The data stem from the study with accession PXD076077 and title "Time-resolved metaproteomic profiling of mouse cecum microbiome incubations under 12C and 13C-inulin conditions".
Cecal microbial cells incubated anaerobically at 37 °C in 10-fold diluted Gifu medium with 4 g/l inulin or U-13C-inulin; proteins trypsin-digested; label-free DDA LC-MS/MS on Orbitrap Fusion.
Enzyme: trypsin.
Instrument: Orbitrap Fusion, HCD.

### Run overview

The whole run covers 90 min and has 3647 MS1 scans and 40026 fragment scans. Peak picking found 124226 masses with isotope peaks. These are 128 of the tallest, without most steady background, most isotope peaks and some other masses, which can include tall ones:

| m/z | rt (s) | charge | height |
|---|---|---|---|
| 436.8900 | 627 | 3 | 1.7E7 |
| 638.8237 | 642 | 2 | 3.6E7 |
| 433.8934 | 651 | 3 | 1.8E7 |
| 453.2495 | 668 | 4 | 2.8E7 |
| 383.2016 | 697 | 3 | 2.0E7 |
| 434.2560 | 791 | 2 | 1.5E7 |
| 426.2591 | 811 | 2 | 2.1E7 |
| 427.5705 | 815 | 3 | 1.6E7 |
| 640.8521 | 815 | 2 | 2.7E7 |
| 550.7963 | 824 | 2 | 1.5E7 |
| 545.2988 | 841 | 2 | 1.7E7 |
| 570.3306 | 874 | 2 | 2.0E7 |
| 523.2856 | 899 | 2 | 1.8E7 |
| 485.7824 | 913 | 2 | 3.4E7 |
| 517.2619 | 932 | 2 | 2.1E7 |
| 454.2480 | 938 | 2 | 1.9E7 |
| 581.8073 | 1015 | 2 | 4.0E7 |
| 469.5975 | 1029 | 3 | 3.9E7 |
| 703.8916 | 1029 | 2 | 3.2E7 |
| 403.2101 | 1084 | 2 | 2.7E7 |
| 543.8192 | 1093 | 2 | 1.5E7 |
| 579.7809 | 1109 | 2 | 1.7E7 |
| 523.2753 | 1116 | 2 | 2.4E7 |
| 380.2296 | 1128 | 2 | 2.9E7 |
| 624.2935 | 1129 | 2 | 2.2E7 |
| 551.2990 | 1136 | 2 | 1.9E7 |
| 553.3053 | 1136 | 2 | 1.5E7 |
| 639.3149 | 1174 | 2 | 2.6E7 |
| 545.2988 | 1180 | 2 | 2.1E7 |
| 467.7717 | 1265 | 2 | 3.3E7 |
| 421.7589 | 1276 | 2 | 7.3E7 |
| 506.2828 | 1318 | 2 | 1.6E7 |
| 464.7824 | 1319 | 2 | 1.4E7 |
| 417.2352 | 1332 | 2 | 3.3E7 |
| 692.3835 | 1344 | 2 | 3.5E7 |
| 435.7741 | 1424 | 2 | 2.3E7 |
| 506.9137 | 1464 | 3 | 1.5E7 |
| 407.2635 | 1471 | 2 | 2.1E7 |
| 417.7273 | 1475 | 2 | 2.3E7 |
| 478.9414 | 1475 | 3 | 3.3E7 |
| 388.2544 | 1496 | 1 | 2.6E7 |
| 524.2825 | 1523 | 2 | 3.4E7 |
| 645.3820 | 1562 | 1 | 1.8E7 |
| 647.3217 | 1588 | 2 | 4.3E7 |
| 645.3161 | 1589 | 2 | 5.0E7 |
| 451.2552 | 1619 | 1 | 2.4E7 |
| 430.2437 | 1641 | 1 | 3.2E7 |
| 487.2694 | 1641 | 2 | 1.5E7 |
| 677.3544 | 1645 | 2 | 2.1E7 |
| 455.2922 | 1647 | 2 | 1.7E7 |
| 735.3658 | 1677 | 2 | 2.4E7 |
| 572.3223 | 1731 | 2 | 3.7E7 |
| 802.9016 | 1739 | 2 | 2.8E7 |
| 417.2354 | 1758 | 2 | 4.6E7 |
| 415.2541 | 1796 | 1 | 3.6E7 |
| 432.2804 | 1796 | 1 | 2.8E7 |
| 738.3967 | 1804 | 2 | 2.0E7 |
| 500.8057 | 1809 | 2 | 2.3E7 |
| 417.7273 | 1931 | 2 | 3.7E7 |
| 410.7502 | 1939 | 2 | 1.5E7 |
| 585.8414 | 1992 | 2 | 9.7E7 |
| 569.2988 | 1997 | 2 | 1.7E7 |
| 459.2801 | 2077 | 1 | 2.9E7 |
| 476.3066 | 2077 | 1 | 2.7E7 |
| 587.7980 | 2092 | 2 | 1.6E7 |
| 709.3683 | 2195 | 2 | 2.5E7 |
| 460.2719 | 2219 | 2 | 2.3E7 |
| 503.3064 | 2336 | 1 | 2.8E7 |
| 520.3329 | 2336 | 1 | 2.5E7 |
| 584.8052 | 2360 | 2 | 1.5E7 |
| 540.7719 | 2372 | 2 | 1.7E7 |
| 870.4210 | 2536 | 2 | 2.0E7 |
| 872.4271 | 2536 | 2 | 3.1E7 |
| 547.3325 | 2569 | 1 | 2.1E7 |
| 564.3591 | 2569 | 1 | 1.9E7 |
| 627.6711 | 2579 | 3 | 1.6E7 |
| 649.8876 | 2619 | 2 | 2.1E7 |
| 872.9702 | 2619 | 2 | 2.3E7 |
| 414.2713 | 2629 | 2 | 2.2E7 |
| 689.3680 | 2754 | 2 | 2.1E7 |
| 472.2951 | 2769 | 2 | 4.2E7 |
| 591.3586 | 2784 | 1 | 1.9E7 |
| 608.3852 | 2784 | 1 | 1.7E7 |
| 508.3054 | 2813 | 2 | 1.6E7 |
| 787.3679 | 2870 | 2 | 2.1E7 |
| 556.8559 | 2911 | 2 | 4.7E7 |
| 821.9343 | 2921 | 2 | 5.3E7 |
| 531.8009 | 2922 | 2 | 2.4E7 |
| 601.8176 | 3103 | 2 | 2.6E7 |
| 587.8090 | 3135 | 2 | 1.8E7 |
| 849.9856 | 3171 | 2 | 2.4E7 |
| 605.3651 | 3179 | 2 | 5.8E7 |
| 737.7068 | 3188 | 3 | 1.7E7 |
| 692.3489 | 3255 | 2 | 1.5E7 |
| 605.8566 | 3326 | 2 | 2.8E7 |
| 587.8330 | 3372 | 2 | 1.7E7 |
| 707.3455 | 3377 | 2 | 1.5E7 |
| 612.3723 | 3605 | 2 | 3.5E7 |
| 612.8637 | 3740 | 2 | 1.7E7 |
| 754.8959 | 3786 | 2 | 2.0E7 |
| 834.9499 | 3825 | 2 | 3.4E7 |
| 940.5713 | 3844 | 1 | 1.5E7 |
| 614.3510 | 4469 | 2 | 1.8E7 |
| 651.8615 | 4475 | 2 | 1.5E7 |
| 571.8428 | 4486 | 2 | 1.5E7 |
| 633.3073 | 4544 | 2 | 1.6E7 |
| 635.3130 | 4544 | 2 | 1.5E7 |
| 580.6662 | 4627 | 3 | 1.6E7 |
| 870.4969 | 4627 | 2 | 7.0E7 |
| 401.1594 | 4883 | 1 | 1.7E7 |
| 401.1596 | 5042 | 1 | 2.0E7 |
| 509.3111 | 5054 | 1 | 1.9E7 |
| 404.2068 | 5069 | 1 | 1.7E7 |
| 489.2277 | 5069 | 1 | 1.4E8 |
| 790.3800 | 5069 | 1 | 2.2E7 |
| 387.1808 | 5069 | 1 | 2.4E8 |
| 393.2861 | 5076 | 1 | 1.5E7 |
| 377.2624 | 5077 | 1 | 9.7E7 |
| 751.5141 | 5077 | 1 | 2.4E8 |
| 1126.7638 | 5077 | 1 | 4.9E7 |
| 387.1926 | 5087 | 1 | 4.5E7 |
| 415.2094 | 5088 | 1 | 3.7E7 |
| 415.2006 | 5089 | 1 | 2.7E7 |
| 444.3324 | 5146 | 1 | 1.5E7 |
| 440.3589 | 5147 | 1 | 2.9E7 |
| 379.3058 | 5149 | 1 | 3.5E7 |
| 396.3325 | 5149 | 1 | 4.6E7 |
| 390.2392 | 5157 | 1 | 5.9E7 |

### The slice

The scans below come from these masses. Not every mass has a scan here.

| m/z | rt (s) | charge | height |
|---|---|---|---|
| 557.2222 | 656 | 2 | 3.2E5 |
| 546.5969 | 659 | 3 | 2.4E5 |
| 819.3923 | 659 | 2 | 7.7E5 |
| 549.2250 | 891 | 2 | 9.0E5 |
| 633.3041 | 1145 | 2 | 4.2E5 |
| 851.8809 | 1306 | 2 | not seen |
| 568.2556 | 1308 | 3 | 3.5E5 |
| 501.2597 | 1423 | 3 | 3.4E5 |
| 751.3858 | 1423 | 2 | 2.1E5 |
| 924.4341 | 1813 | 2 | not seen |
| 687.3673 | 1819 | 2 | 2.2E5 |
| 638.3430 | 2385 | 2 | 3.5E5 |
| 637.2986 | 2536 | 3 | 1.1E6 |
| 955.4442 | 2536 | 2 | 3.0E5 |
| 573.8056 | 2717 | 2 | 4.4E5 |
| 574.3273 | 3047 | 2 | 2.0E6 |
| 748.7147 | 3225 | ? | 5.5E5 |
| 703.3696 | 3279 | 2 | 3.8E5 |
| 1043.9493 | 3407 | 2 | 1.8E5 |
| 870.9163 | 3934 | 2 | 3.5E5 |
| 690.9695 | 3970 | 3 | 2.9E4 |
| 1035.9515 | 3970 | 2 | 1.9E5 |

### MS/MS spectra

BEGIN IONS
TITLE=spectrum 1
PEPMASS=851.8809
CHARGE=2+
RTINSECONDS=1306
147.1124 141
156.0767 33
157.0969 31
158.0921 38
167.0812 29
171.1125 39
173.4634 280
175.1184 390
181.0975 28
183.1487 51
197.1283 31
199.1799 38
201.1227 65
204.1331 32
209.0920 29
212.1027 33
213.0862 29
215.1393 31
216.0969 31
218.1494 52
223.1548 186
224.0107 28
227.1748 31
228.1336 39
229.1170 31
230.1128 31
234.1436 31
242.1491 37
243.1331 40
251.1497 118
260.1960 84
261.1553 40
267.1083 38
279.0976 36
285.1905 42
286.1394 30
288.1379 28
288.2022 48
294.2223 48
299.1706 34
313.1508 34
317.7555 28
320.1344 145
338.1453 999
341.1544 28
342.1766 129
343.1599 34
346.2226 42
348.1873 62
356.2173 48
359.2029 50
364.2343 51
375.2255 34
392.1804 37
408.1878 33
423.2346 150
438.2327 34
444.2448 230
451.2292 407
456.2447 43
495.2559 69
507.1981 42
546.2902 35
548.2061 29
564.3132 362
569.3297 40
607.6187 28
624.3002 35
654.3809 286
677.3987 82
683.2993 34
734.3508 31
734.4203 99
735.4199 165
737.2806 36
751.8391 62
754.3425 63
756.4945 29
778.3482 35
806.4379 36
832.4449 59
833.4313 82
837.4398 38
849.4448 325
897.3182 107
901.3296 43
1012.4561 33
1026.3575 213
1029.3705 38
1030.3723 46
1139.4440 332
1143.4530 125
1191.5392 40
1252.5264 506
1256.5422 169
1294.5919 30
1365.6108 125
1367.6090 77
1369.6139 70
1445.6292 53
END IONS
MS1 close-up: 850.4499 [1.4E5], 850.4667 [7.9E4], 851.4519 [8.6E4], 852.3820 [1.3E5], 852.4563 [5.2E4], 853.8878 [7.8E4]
Sequences that fit: {"AEHIILEC[+57.0215]TEC[+57.0215]GDR": "99%"}
Peak assignments: 175.12 -> y1, 507.20 -> y4, 737.28 -> y6, 897.32 -> y7, 1026.36 -> y8, 1139.44 -> y9, 1252.53 -> y10, 1365.61 -> y11, 751.84 -> y12(2+), 338.15 -> b3, 451.23 -> b4, 564.31 -> b5, 677.40 -> b6, 806.44 -> b7, 158.09 -> y1-17, 320.13 -> b3-18, 423.23 -> a4, 199.18 -> int(II-28), 215.14 -> int(LE-28), 223.15 -> int(HI-28), 227.17 -> int(II), 243.13 -> int(LE), 251.15 -> int(HI), 267.11 -> int(EH), 356.22 -> int(ILE), 364.23 -> int(HII)

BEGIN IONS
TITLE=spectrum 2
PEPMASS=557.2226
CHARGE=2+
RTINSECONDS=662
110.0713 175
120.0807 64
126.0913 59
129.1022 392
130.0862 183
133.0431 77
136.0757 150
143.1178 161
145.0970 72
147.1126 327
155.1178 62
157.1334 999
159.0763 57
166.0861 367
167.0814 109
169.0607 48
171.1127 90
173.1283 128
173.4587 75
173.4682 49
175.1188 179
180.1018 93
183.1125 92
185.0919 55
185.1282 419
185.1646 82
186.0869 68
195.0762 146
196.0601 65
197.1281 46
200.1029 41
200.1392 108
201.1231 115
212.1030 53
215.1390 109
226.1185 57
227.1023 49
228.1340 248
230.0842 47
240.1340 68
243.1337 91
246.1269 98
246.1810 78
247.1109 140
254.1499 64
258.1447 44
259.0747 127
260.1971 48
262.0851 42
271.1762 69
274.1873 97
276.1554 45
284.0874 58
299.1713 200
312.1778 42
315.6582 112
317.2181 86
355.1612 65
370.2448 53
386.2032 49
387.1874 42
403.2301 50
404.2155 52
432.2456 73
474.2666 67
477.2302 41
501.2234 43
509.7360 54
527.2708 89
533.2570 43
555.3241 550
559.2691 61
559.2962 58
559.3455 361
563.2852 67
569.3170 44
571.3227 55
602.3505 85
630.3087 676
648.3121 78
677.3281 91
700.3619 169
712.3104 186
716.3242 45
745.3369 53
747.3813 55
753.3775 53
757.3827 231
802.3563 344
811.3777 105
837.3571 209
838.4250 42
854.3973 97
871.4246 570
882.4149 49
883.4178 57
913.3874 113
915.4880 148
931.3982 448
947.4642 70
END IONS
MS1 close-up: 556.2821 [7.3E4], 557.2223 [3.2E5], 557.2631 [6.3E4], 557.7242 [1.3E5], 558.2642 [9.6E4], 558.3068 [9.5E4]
Sequences that fit: {"EM[+15.9949]C[+57.0215]NMDAVK": "90%"}
Peak assignments: 147.11 -> y1, 246.18 -> y2, 317.22 -> y3, 432.25 -> y4, 563.29 -> y5, 677.33 -> y6, 837.36 -> y7, 129.10 -> y1-18, 130.09 -> y1-17, 259.07 -> b2-18, 133.04 -> imm(C(cam))

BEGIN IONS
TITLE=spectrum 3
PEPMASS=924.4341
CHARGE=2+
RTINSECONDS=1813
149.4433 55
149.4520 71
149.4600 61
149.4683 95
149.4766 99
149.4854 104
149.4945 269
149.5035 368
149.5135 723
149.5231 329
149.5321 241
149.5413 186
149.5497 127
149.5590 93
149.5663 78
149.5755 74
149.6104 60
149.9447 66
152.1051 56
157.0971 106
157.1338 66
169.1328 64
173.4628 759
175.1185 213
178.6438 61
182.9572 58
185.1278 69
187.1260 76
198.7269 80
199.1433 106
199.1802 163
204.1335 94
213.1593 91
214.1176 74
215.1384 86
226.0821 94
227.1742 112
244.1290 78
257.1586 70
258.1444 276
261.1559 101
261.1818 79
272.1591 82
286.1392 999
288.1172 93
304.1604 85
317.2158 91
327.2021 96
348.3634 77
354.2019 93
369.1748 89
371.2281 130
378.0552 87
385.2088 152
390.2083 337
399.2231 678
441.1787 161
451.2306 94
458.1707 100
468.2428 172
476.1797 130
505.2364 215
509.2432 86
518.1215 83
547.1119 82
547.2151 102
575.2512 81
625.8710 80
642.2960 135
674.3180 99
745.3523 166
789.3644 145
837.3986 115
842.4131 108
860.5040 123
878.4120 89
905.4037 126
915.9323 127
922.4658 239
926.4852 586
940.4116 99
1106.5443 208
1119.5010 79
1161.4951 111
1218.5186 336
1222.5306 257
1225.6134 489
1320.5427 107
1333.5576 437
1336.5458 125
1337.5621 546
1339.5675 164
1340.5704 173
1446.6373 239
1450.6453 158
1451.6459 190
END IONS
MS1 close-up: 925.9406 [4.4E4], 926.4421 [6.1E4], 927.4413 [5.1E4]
Sequences that fit: {"GDILIDGGNSNFHDTNR selected as M+3": "99%"}
Peak assignments: 175.12 -> y1, 390.21 -> y3, 505.24 -> y4, 642.30 -> y5, 789.36 -> y6, 1161.50 -> y10, 1218.52 -> y11, 1333.56 -> y12, 1446.64 -> y13, 286.14 -> b3, 399.22 -> b4, 837.40 -> b9-18, 258.14 -> a3, 371.23 -> a4

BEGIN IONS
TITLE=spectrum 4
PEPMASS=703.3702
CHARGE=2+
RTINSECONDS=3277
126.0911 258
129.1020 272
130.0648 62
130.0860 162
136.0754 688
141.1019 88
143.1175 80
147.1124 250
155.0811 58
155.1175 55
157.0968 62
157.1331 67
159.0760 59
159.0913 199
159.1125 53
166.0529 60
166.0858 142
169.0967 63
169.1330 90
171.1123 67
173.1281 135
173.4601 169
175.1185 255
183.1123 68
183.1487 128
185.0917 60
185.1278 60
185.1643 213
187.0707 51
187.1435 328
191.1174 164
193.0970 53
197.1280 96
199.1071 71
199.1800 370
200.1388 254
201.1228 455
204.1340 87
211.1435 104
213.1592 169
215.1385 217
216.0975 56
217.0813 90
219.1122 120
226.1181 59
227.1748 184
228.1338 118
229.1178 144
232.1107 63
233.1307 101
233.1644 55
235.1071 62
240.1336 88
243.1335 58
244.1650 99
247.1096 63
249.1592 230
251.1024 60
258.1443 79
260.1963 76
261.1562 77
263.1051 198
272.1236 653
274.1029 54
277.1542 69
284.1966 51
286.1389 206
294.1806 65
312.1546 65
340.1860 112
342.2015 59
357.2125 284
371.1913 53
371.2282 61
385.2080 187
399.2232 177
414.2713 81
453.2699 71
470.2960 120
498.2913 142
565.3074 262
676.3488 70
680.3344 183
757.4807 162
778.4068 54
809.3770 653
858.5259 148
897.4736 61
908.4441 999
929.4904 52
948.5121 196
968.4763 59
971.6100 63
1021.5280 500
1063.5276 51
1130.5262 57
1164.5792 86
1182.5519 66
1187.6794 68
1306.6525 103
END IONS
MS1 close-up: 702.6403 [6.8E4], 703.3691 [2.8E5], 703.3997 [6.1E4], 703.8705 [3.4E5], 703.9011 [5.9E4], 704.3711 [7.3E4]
Sequences that fit: {"VGDLLVEDYNLR": "99%"}
Peak assignments: 175.12 -> y1, 565.31 -> y4, 680.33 -> y5, 809.38 -> y6, 908.44 -> y7, 1021.53 -> y8, 1306.65 -> y11, 157.10 -> b2, 272.12 -> b3, 385.21 -> b4, 498.29 -> b5, 129.10 -> a2, 357.21 -> a4, 470.30 -> a5, 286.14 -> int(GDL), 342.20 -> int(DLL), 399.22 -> int(GDLL), 136.08 -> imm(Y)

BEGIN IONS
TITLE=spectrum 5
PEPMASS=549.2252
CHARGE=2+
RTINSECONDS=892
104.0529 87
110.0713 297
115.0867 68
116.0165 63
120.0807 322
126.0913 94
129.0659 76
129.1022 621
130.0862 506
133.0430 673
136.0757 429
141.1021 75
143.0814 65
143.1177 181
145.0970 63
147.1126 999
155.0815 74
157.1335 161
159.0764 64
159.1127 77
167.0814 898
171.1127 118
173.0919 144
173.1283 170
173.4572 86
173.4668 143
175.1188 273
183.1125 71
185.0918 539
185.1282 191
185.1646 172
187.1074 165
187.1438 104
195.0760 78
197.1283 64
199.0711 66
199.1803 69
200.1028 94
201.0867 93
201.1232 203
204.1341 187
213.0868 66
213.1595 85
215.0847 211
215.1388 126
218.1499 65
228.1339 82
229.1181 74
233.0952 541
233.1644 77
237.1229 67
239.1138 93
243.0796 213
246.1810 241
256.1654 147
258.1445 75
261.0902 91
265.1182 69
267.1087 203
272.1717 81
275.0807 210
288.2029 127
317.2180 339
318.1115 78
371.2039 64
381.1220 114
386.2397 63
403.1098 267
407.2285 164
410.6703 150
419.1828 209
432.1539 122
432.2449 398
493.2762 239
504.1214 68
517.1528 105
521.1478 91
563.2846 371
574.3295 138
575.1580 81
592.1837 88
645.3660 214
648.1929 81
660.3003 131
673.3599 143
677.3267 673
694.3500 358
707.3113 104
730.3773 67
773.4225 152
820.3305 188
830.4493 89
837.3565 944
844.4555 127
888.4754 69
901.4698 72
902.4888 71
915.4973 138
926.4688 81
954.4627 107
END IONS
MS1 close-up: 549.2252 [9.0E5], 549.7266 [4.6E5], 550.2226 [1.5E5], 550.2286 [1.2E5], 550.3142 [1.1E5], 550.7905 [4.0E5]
Relative to scan 2, this peptide measures about 15.99 Da lighter. Shared peaks include scan 2's y1, y2, y3, y4, y5, y6 and y7.
Sequences that fit: {"EMC[+57.0215]NMDAVK": "99%"}
Peak assignments: 147.11 -> y1, 246.18 -> y2, 317.22 -> y3, 432.24 -> y4, 563.28 -> y5, 677.33 -> y6, 837.36 -> y7, 419.18 -> y7(2+), 261.09 -> b2, 129.10 -> y1-18, 130.09 -> y1-17, 660.30 -> y6-17, 820.33 -> y7-17, 410.67 -> y7-17(2+), 243.08 -> b2-18, 403.11 -> b3-18, 517.15 -> b4-18, 648.19 -> b5-18, 233.10 -> a2, 318.11 -> int(MDA), 432.15 -> int(NMDA), 521.15 -> int(C[+57.0215]NMD), 104.05 -> imm(M), 133.04 -> imm(C(cam))

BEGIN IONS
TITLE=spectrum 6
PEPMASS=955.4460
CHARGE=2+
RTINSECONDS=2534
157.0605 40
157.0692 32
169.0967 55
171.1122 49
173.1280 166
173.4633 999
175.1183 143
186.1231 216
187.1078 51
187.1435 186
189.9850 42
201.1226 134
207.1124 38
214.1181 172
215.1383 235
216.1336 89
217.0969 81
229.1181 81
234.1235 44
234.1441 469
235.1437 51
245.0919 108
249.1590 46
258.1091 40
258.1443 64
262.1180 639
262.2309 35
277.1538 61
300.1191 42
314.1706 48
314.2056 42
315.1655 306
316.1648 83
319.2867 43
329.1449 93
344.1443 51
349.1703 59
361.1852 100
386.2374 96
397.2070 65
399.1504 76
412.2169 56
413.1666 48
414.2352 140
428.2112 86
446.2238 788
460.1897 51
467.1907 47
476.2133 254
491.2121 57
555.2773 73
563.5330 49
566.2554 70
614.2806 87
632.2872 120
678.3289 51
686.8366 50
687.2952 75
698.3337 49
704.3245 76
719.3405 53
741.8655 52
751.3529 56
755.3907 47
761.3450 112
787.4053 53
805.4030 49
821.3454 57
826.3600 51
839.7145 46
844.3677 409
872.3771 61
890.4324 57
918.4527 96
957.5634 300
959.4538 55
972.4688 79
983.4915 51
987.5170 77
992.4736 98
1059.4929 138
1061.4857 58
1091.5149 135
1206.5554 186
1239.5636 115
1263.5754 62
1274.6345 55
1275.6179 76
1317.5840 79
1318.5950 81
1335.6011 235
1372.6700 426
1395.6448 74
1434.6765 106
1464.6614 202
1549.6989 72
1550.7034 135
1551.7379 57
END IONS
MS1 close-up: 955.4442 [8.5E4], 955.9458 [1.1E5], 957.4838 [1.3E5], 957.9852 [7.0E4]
Sequences that fit: {"FNVDVEFSKPDADPDSK": "99%"}
Peak assignments: 234.14 -> y2, 349.17 -> y3, 446.22 -> y4, 632.29 -> y6, 844.37 -> y8, 972.47 -> y9, 1059.49 -> y10, 1206.56 -> y11, 1335.60 -> y12, 1434.68 -> y13, 1549.70 -> y14, 262.12 -> b2, 361.19 -> b3, 476.21 -> b4, 704.32 -> b6, 1464.66 -> b13, 216.13 -> y2-18, 428.21 -> y4-18, 614.28 -> y6-18, 826.36 -> y8-18, 1317.58 -> y12-18, 245.09 -> b2-17, 687.30 -> b6-17, 234.12 -> a2, 300.12 -> int(PDS), 314.17 -> int(VDV), 329.14 -> int(NVD), 344.14 -> int(DVE), 399.15 -> int(PDAD), 412.22 -> int(KPDA), 491.21 -> int(DVEF), 1318.60 -> y12-18 13C

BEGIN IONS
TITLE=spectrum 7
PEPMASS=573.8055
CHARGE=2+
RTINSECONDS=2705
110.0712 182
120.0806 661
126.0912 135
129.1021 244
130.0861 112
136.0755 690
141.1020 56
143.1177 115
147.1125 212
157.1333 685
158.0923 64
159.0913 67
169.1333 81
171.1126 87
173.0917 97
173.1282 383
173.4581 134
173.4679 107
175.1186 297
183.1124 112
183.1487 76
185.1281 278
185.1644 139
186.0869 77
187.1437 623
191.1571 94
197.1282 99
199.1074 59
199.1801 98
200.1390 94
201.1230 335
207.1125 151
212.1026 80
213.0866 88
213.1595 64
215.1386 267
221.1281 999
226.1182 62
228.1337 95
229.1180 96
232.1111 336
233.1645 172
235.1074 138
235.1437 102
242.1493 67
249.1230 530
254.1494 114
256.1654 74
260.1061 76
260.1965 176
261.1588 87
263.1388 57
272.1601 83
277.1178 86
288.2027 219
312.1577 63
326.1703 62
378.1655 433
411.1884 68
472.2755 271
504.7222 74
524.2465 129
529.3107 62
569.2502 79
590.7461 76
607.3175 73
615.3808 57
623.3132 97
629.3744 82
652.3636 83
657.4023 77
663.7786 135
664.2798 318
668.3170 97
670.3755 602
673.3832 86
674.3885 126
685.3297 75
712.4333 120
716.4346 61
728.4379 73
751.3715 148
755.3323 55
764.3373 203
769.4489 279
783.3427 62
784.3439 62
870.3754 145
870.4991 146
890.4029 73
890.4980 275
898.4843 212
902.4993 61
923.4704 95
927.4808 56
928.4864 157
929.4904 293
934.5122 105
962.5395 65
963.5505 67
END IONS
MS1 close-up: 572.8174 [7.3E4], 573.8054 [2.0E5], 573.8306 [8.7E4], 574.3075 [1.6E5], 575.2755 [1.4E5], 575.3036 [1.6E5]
Sequences that fit: {"TFEVPTPDIK": "99%"}
Peak assignments: 147.11 -> y1, 260.20 -> y2, 472.28 -> y4, 670.38 -> y6, 769.45 -> y7, 898.48 -> y8, 249.12 -> b2, 378.17 -> b3, 129.10 -> y1-18, 130.09 -> y1-17, 652.36 -> y6-18, 221.13 -> a2, 326.17 -> int(EVP), 411.19 -> int(PTPD), 120.08 -> imm(F)

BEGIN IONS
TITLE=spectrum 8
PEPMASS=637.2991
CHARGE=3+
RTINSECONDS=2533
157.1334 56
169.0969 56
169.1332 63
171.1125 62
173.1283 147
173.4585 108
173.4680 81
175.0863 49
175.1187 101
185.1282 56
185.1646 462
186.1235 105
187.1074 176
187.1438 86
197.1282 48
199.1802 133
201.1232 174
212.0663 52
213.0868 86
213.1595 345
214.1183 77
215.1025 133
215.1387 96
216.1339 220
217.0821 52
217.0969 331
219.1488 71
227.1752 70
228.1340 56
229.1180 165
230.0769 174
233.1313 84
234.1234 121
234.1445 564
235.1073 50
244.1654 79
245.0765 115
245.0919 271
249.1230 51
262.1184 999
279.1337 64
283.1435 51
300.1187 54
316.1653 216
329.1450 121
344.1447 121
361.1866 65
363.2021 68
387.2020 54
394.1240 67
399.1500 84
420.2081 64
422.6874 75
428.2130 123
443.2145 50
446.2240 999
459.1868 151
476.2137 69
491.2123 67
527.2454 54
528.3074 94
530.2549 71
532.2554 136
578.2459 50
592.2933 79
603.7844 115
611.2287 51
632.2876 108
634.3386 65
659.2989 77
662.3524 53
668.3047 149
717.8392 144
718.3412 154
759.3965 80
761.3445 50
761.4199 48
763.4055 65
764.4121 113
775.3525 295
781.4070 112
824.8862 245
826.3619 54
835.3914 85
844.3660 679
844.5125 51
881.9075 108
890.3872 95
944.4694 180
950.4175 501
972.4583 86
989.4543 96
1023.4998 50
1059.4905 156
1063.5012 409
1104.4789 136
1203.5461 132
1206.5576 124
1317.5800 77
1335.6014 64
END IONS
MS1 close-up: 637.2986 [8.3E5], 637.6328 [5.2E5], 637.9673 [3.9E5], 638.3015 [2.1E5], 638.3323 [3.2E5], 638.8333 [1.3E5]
The same neutral mass as scan 6, in a different charge state and at about the same time. The peaks in common include scan 6's y2, y4, y6, y8, y9, y10, y11 and y12.
Sequences that fit: {"FNVDVEFSKPDADPDSK": "99%"}
Peak assignments: 234.14 -> y2, 175.09 -> y3(2+), 446.22 -> y4, 632.29 -> y6, 844.37 -> y8, 422.69 -> y8(2+), 972.46 -> y9, 1059.49 -> y10, 530.25 -> y10(2+), 1206.56 -> y11, 603.78 -> y11(2+), 1335.60 -> y12, 668.30 -> y12(2+), 717.84 -> y13(2+), 775.35 -> y14(2+), 824.89 -> y15(2+), 881.91 -> y16(2+), 262.12 -> b2, 361.19 -> b3, 476.21 -> b4, 216.13 -> y2-18, 428.21 -> y4-18, 215.10 -> y4-17(2+), 826.36 -> y8-18, 659.30 -> y12-18(2+), 245.09 -> b2-17, 459.19 -> b4-17, 234.12 -> a2, 186.12 -> int(NV-28), 201.12 -> int(VE-28), 213.09 -> int(PD), 214.12 -> int(NV), 217.10 -> int(FS-18), 229.12 -> int(VE), 235.11 -> int(FS), 300.12 -> int(PDS), 329.15 -> int(NVD), 344.14 -> int(DVE), 363.20 -> int(FSK), 399.15 -> int(PDAD), 443.21 -> int(VDVE), 491.21 -> int(DVEF), 611.23 -> int(PDADPD), 718.34 -> y13(2+) 13C

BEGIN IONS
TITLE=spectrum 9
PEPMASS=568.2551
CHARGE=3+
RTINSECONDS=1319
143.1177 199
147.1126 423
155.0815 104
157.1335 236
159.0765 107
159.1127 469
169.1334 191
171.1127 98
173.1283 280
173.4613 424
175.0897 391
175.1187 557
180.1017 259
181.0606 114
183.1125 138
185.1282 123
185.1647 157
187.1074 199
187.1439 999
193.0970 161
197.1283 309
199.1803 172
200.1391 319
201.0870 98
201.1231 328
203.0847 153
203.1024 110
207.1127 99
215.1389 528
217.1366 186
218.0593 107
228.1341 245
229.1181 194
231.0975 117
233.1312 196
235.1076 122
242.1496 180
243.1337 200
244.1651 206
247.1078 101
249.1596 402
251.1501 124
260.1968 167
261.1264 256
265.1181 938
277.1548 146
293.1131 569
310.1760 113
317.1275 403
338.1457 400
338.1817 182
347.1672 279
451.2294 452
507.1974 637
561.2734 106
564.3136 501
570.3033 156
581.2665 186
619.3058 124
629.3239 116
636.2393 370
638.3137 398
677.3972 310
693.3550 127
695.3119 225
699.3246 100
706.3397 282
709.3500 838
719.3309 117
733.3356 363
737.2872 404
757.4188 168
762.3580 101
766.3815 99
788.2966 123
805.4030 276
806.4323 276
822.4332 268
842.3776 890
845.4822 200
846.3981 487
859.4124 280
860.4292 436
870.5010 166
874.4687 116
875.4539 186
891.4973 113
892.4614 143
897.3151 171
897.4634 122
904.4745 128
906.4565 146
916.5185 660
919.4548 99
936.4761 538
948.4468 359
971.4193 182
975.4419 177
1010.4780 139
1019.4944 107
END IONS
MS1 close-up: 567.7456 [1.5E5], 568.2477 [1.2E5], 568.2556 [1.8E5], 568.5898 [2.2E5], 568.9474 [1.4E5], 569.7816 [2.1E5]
The same neutral mass as scan 1, at another charge and at about the same time. Recurring here: that scan's b4, b5, b6, b7, y1, y4, y6 and y7.
Sequences that fit: {"AEHIILEC[+57.0215]TEC[+57.0215]GDR": "99%"}
Peak assignments: 175.12 -> y1, 347.17 -> y3, 507.20 -> y4, 636.24 -> y5, 737.29 -> y6, 897.32 -> y7, 201.09 -> b2, 338.15 -> b3, 451.23 -> b4, 564.31 -> b5, 677.40 -> b6, 806.43 -> b7

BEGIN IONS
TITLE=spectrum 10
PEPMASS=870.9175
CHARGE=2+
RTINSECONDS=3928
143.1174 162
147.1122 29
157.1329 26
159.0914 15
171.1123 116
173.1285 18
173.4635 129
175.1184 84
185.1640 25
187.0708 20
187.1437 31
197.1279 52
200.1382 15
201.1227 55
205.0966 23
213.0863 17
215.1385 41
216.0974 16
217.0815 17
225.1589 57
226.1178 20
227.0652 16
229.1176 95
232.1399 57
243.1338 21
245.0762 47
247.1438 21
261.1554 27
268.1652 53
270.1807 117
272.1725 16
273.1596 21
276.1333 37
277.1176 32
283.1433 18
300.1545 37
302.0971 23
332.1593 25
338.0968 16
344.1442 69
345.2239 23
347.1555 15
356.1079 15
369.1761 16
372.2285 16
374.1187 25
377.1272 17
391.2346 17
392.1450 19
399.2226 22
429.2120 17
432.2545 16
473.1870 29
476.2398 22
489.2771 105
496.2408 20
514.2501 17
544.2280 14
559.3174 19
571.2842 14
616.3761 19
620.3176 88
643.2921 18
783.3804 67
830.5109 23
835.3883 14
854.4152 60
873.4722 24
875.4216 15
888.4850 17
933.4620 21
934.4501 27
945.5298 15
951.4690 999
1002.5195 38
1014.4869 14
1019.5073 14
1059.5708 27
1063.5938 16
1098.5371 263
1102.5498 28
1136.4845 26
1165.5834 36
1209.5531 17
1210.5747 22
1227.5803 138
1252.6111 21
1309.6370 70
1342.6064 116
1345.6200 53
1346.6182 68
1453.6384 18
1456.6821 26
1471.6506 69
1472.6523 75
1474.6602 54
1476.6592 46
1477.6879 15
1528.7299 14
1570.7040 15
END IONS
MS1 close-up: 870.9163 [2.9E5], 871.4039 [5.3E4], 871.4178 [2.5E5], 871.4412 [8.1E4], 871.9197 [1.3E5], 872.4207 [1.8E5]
Sequences that fit: {"GIVEDEFPAYMGSIGR": "99%"}
Peak assignments: 175.12 -> y1, 232.14 -> y2, 345.22 -> y3, 432.25 -> y4, 489.28 -> y5, 620.32 -> y6, 783.38 -> y7, 854.42 -> y8, 951.47 -> y9, 476.24 -> y9(2+), 1098.54 -> y10, 1227.58 -> y11, 1342.61 -> y12, 1471.65 -> y13, 1570.70 -> y14, 171.11 -> b2, 270.18 -> b3, 399.22 -> b4, 514.25 -> b5, 643.29 -> b6, 933.46 -> y9-18, 934.45 -> y9-17, 1453.64 -> y13-18, 496.24 -> b5-18, 143.12 -> a2, 173.13 -> int(SI-28), 201.12 -> int(SI), 217.08 -> int(ED-28), 227.07 -> int(ED-18), 229.12 -> int(VE), 245.08 -> int(ED), 277.12 -> int(EF), 332.16 -> int(PAY), 344.14 -> int(VED), 356.11 -> int(EDE-18), 374.12 -> int(EDE), 392.15 -> int(DEF), 473.19 -> int(VEDE), 1472.65 -> y13 13C
Likely interfering peptide: LTAFGSYENTVAALER, charge 2, m/z 871.44; its peaks: 215.14 -> b2, 559.32 -> y5, 873.47 -> y8, 1002.52 -> y9, 1165.58 -> y10, 1252.61 -> y11, 1309.64 -> y12

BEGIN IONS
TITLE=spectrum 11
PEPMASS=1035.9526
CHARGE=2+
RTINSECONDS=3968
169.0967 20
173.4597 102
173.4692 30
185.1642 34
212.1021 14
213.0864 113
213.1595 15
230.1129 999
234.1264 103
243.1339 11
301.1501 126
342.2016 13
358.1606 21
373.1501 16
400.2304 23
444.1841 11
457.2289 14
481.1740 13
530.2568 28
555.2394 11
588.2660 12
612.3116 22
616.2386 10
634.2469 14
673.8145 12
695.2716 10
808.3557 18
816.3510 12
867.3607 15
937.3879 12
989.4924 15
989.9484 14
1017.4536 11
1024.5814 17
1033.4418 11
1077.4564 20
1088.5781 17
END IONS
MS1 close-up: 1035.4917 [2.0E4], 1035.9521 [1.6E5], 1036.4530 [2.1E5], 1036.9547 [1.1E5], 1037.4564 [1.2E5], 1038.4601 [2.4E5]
Sequences that fit: {"VLEDMGYETGLGDEGGFAPN": "90%"}
Peak assignments: 230.11 -> y2, 301.15 -> y3, 213.16 -> b2, 342.20 -> b3, 457.23 -> b4, 588.27 -> b5, 808.36 -> b7, 937.39 -> b8, 212.10 -> y2-18, 213.09 -> y2-17, 1077.46 -> b10-18, 185.16 -> a2, 169.10 -> int(AP), 243.13 -> int(LE), 358.16 -> int(LED), 481.17 -> int(MGYE)

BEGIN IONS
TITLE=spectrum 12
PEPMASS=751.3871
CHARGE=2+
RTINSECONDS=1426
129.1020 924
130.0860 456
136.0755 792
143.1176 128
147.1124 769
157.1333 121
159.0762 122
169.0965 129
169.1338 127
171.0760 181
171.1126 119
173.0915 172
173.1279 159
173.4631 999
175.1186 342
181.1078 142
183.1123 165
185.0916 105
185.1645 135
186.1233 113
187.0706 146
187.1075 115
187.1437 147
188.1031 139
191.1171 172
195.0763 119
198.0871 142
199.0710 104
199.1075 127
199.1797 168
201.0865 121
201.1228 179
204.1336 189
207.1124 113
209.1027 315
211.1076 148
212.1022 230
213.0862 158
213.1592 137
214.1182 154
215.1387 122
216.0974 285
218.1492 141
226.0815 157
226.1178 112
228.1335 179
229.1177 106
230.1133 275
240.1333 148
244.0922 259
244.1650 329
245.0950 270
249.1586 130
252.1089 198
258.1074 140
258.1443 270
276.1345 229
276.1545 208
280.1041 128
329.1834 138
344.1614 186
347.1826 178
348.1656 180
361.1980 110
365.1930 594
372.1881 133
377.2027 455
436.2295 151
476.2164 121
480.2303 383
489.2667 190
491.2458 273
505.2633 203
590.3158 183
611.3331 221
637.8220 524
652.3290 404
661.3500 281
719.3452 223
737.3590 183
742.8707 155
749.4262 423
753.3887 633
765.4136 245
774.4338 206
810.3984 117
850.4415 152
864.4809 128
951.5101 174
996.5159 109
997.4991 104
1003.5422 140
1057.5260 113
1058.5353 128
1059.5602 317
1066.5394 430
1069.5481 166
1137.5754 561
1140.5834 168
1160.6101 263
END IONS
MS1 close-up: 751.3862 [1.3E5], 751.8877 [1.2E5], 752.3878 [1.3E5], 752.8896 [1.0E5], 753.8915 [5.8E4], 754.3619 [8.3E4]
Sequences that fit: {"LNHADSLIFNTEK": "99%"}
Peak assignments: 147.11 -> y1, 276.15 -> y2, 377.20 -> y3, 491.25 -> y4, 864.48 -> y7, 951.51 -> y8, 1066.54 -> y9, 1137.58 -> y10, 637.82 -> y11(2+), 228.13 -> b2, 365.19 -> b3, 436.23 -> b4, 129.10 -> y1-18, 130.09 -> y1-17, 258.14 -> y2-18, 211.11 -> b2-17, 347.18 -> b3-18, 348.17 -> b3-17, 742.87 -> p-17(2+)
Likely interfering peptide: NTQTGEVIAVGSEAK, charge 2, m/z 752.39; its peaks: 216.10 -> b2, 218.15 -> y2, 590.32 -> y6, 661.35 -> y7, 774.43 -> y8, 1059.56 -> y11, 1160.61 -> y12

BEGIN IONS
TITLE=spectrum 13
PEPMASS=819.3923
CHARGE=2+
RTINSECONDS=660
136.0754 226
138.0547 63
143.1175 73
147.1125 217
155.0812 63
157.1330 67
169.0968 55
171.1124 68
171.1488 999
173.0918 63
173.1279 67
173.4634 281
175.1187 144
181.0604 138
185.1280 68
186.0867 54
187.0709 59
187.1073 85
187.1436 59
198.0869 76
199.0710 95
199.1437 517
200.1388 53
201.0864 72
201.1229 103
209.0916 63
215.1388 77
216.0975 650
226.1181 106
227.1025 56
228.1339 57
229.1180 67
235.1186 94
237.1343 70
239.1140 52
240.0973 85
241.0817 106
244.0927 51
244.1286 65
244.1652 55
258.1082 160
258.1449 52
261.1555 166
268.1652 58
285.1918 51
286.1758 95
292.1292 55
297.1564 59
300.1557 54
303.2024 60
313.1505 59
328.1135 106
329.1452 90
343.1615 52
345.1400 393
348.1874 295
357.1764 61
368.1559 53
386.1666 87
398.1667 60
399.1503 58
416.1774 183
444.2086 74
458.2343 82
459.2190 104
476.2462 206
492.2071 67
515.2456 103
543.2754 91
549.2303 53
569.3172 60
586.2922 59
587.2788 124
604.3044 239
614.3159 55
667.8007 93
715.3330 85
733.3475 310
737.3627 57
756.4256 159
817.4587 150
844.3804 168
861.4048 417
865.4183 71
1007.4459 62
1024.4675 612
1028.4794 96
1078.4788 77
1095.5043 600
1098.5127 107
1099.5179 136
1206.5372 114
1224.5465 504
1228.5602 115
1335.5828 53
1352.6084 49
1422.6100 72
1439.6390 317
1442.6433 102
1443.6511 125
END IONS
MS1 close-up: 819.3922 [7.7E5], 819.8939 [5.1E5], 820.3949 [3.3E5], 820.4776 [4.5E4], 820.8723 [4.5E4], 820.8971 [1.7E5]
Sequences that fit: {"VVSQEAYQEQQSNK": "99%"}
Peak assignments: 147.11 -> y1, 261.16 -> y2, 348.19 -> y3, 476.25 -> y4, 604.30 -> y5, 733.35 -> y6, 861.40 -> y7, 1024.47 -> y8, 1095.50 -> y9, 1224.55 -> y10, 1352.61 -> y11, 1439.64 -> y12, 199.14 -> b2, 286.18 -> b3, 543.28 -> b5, 614.32 -> b6, 244.13 -> y2-17, 458.23 -> y4-18, 459.22 -> y4-17, 586.29 -> y5-18, 587.28 -> y5-17, 715.33 -> y6-18, 844.38 -> y7-17, 1007.45 -> y8-17, 1078.48 -> y9-17, 1206.54 -> y10-18, 1335.58 -> y11-17, 667.80 -> y11-18(2+), 1422.61 -> y12-17, 268.17 -> b3-18, 171.15 -> a2, 169.10 -> int(VS-18), 173.09 -> int(EA-28), 187.11 -> int(VS), 198.09 -> int(SQ-18), 201.09 -> int(EA), 216.10 -> int(SQ), 240.10 -> int(QE-18), 258.11 -> int(QE), 292.13 -> int(YQ), 329.15 -> int(QEA), 345.14 -> int(SQE), 368.16 -> int(QEQ-18), 386.17 -> int(QEQ), 416.18 -> int(SQEA), 444.21 -> int(VSQE), 492.21 -> int(QEAY), 549.23 -> int(YQEQ), 136.08 -> imm(Y)

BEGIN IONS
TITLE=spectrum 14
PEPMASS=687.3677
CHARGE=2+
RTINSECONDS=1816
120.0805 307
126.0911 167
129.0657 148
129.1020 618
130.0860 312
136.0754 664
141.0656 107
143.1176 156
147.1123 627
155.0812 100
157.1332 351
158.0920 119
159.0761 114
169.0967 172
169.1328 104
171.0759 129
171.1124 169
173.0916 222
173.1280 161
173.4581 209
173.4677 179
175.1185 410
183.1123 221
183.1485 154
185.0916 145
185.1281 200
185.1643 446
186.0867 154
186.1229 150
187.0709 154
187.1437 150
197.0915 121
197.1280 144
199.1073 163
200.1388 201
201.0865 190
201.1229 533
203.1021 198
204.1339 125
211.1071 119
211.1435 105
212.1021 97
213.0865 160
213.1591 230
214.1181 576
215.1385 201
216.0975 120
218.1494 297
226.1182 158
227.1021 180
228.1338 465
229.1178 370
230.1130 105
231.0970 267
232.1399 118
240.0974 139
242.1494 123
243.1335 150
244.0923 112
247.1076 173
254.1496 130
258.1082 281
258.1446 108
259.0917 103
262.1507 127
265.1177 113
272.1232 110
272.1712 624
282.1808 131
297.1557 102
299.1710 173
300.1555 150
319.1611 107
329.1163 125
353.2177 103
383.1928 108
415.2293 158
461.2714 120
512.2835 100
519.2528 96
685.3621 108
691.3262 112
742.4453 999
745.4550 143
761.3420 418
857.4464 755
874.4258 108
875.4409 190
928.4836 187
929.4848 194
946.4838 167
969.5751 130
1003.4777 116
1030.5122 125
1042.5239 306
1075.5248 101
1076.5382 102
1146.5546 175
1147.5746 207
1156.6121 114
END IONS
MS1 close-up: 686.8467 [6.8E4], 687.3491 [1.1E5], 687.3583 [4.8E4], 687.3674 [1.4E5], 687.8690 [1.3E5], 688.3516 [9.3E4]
Sequences that fit: {"SSTENLPAIAATAK": "90%"}
Peak assignments: 147.11 -> y1, 218.15 -> y2, 461.27 -> y5, 742.45 -> y8, 969.58 -> y10, 129.10 -> y1-18, 130.09 -> y1-17, 200.14 -> y2-18, 201.12 -> y2-17, 258.11 -> b3-18

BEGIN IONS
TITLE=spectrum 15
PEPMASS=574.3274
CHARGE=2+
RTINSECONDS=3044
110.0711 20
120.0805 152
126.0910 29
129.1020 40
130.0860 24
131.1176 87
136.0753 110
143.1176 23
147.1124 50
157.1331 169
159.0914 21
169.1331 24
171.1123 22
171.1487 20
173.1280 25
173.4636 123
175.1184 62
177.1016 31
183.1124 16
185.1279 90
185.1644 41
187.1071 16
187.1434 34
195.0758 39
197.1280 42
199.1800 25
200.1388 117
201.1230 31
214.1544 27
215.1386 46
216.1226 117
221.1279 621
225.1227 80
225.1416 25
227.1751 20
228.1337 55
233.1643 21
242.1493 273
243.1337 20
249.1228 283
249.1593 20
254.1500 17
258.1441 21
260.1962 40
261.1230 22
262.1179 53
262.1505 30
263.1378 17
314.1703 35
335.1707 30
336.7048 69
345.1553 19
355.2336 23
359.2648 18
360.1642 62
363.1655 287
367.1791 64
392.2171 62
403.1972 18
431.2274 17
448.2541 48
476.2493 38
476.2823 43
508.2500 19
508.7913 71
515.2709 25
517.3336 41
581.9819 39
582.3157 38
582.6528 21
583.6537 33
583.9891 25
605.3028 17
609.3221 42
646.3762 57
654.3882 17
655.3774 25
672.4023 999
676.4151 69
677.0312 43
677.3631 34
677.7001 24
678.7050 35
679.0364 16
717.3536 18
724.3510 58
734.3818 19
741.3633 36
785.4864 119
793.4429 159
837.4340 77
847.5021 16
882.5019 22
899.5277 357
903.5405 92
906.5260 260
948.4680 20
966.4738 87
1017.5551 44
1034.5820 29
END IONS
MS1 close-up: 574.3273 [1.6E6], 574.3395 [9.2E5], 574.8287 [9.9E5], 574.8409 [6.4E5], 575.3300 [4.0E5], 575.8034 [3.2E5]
Sequences that fit: {"TFNLPVTISR": "90%"}
Peak assignments: 175.12 -> y1, 262.15 -> y2, 476.28 -> y4, 672.40 -> y6, 336.70 -> y6(2+), 785.49 -> y7, 899.53 -> y8, 249.12 -> b2, 363.17 -> b3, 476.25 -> b4, 654.39 -> y6-18, 655.38 -> y6-17, 882.50 -> y8-17, 345.16 -> b3-18, 221.13 -> a2, 335.17 -> a3, 448.25 -> a4, 169.13 -> int(PV-28), 173.13 -> int(VT-28), 183.11 -> int(VT-18), 187.14 -> int(TI-28), 197.13 -> int(PV), 200.14 -> int(NL-28), 201.12 -> int(VT), 215.14 -> int(TI), 228.13 -> int(NL), 262.12 -> int(FN), 120.08 -> imm(F)

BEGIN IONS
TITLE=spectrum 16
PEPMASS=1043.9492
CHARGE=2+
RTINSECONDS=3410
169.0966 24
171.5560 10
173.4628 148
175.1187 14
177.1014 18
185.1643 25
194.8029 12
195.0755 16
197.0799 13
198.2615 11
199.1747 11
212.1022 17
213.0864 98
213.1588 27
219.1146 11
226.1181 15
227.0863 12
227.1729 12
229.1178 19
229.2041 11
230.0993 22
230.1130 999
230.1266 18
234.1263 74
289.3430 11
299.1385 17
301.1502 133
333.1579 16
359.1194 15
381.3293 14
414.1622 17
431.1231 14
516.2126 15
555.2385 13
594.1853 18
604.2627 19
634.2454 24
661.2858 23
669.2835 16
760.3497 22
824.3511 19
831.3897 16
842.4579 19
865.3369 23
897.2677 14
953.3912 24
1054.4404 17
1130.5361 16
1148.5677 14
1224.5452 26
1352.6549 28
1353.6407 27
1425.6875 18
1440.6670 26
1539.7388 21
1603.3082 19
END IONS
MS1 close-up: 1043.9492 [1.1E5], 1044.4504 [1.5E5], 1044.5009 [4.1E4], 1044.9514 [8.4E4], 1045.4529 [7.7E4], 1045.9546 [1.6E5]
Relative to scan 11, the neutral mass is about 15.99 Da heavier. The peaks in common include that scan's b2, y2 and y3. Shifted by that mass: that scan's b5 to 604.26, b7 to 824.35, b8 to 953.39.
Sequences that fit: {"VLEDM[+15.9949]GYETGLGDEGGFAPN": "90%"}
Peak assignments: 230.11 -> y2, 301.15 -> y3, 213.16 -> b2, 604.26 -> b5, 661.29 -> b6, 824.35 -> b7, 953.39 -> b8, 1054.44 -> b9, 1224.55 -> b11, 212.10 -> y2-18, 213.09 -> y2-17, 760.35 -> b7-64, 185.16 -> a2, 169.10 -> int(AP), 219.11 -> int(FA), 333.16 -> int(GGFA), 359.12 -> int(GDEG)

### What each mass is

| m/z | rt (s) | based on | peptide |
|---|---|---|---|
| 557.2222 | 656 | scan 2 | EM[+15.9949]C[+57.0215]NMDAVK |
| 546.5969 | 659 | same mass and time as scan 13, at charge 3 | VVSQEAYQEQQSNK |
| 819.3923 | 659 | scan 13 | VVSQEAYQEQQSNK |
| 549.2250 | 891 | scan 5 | EMC[+57.0215]NMDAVK |
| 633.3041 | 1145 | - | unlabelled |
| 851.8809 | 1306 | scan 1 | AEHIILEC[+57.0215]TEC[+57.0215]GDR |
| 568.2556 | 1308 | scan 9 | AEHIILEC[+57.0215]TEC[+57.0215]GDR |
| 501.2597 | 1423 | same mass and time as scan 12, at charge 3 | LNHADSLIFNTEK |
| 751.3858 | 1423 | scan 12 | LNHADSLIFNTEK |
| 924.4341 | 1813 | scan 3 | GDILIDGGNSNFHDTNR selected as M+3 |
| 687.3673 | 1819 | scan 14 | SSTENLPAIAATAK |
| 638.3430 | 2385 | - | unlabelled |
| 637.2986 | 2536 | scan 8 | FNVDVEFSKPDADPDSK |
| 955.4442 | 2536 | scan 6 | FNVDVEFSKPDADPDSK |
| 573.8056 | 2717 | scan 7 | TFEVPTPDIK |
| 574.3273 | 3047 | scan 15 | TFNLPVTISR |
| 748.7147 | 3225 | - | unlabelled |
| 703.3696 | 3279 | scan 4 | VGDLLVEDYNLR |
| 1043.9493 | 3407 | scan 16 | VLEDM[+15.9949]GYETGLGDEGGFAPN |
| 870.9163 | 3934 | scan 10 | GIVEDEFPAYMGSIGR |
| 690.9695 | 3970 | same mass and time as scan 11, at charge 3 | VLEDMGYETGLGDEGGFAPN |
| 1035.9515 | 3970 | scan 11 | VLEDMGYETGLGDEGGFAPN |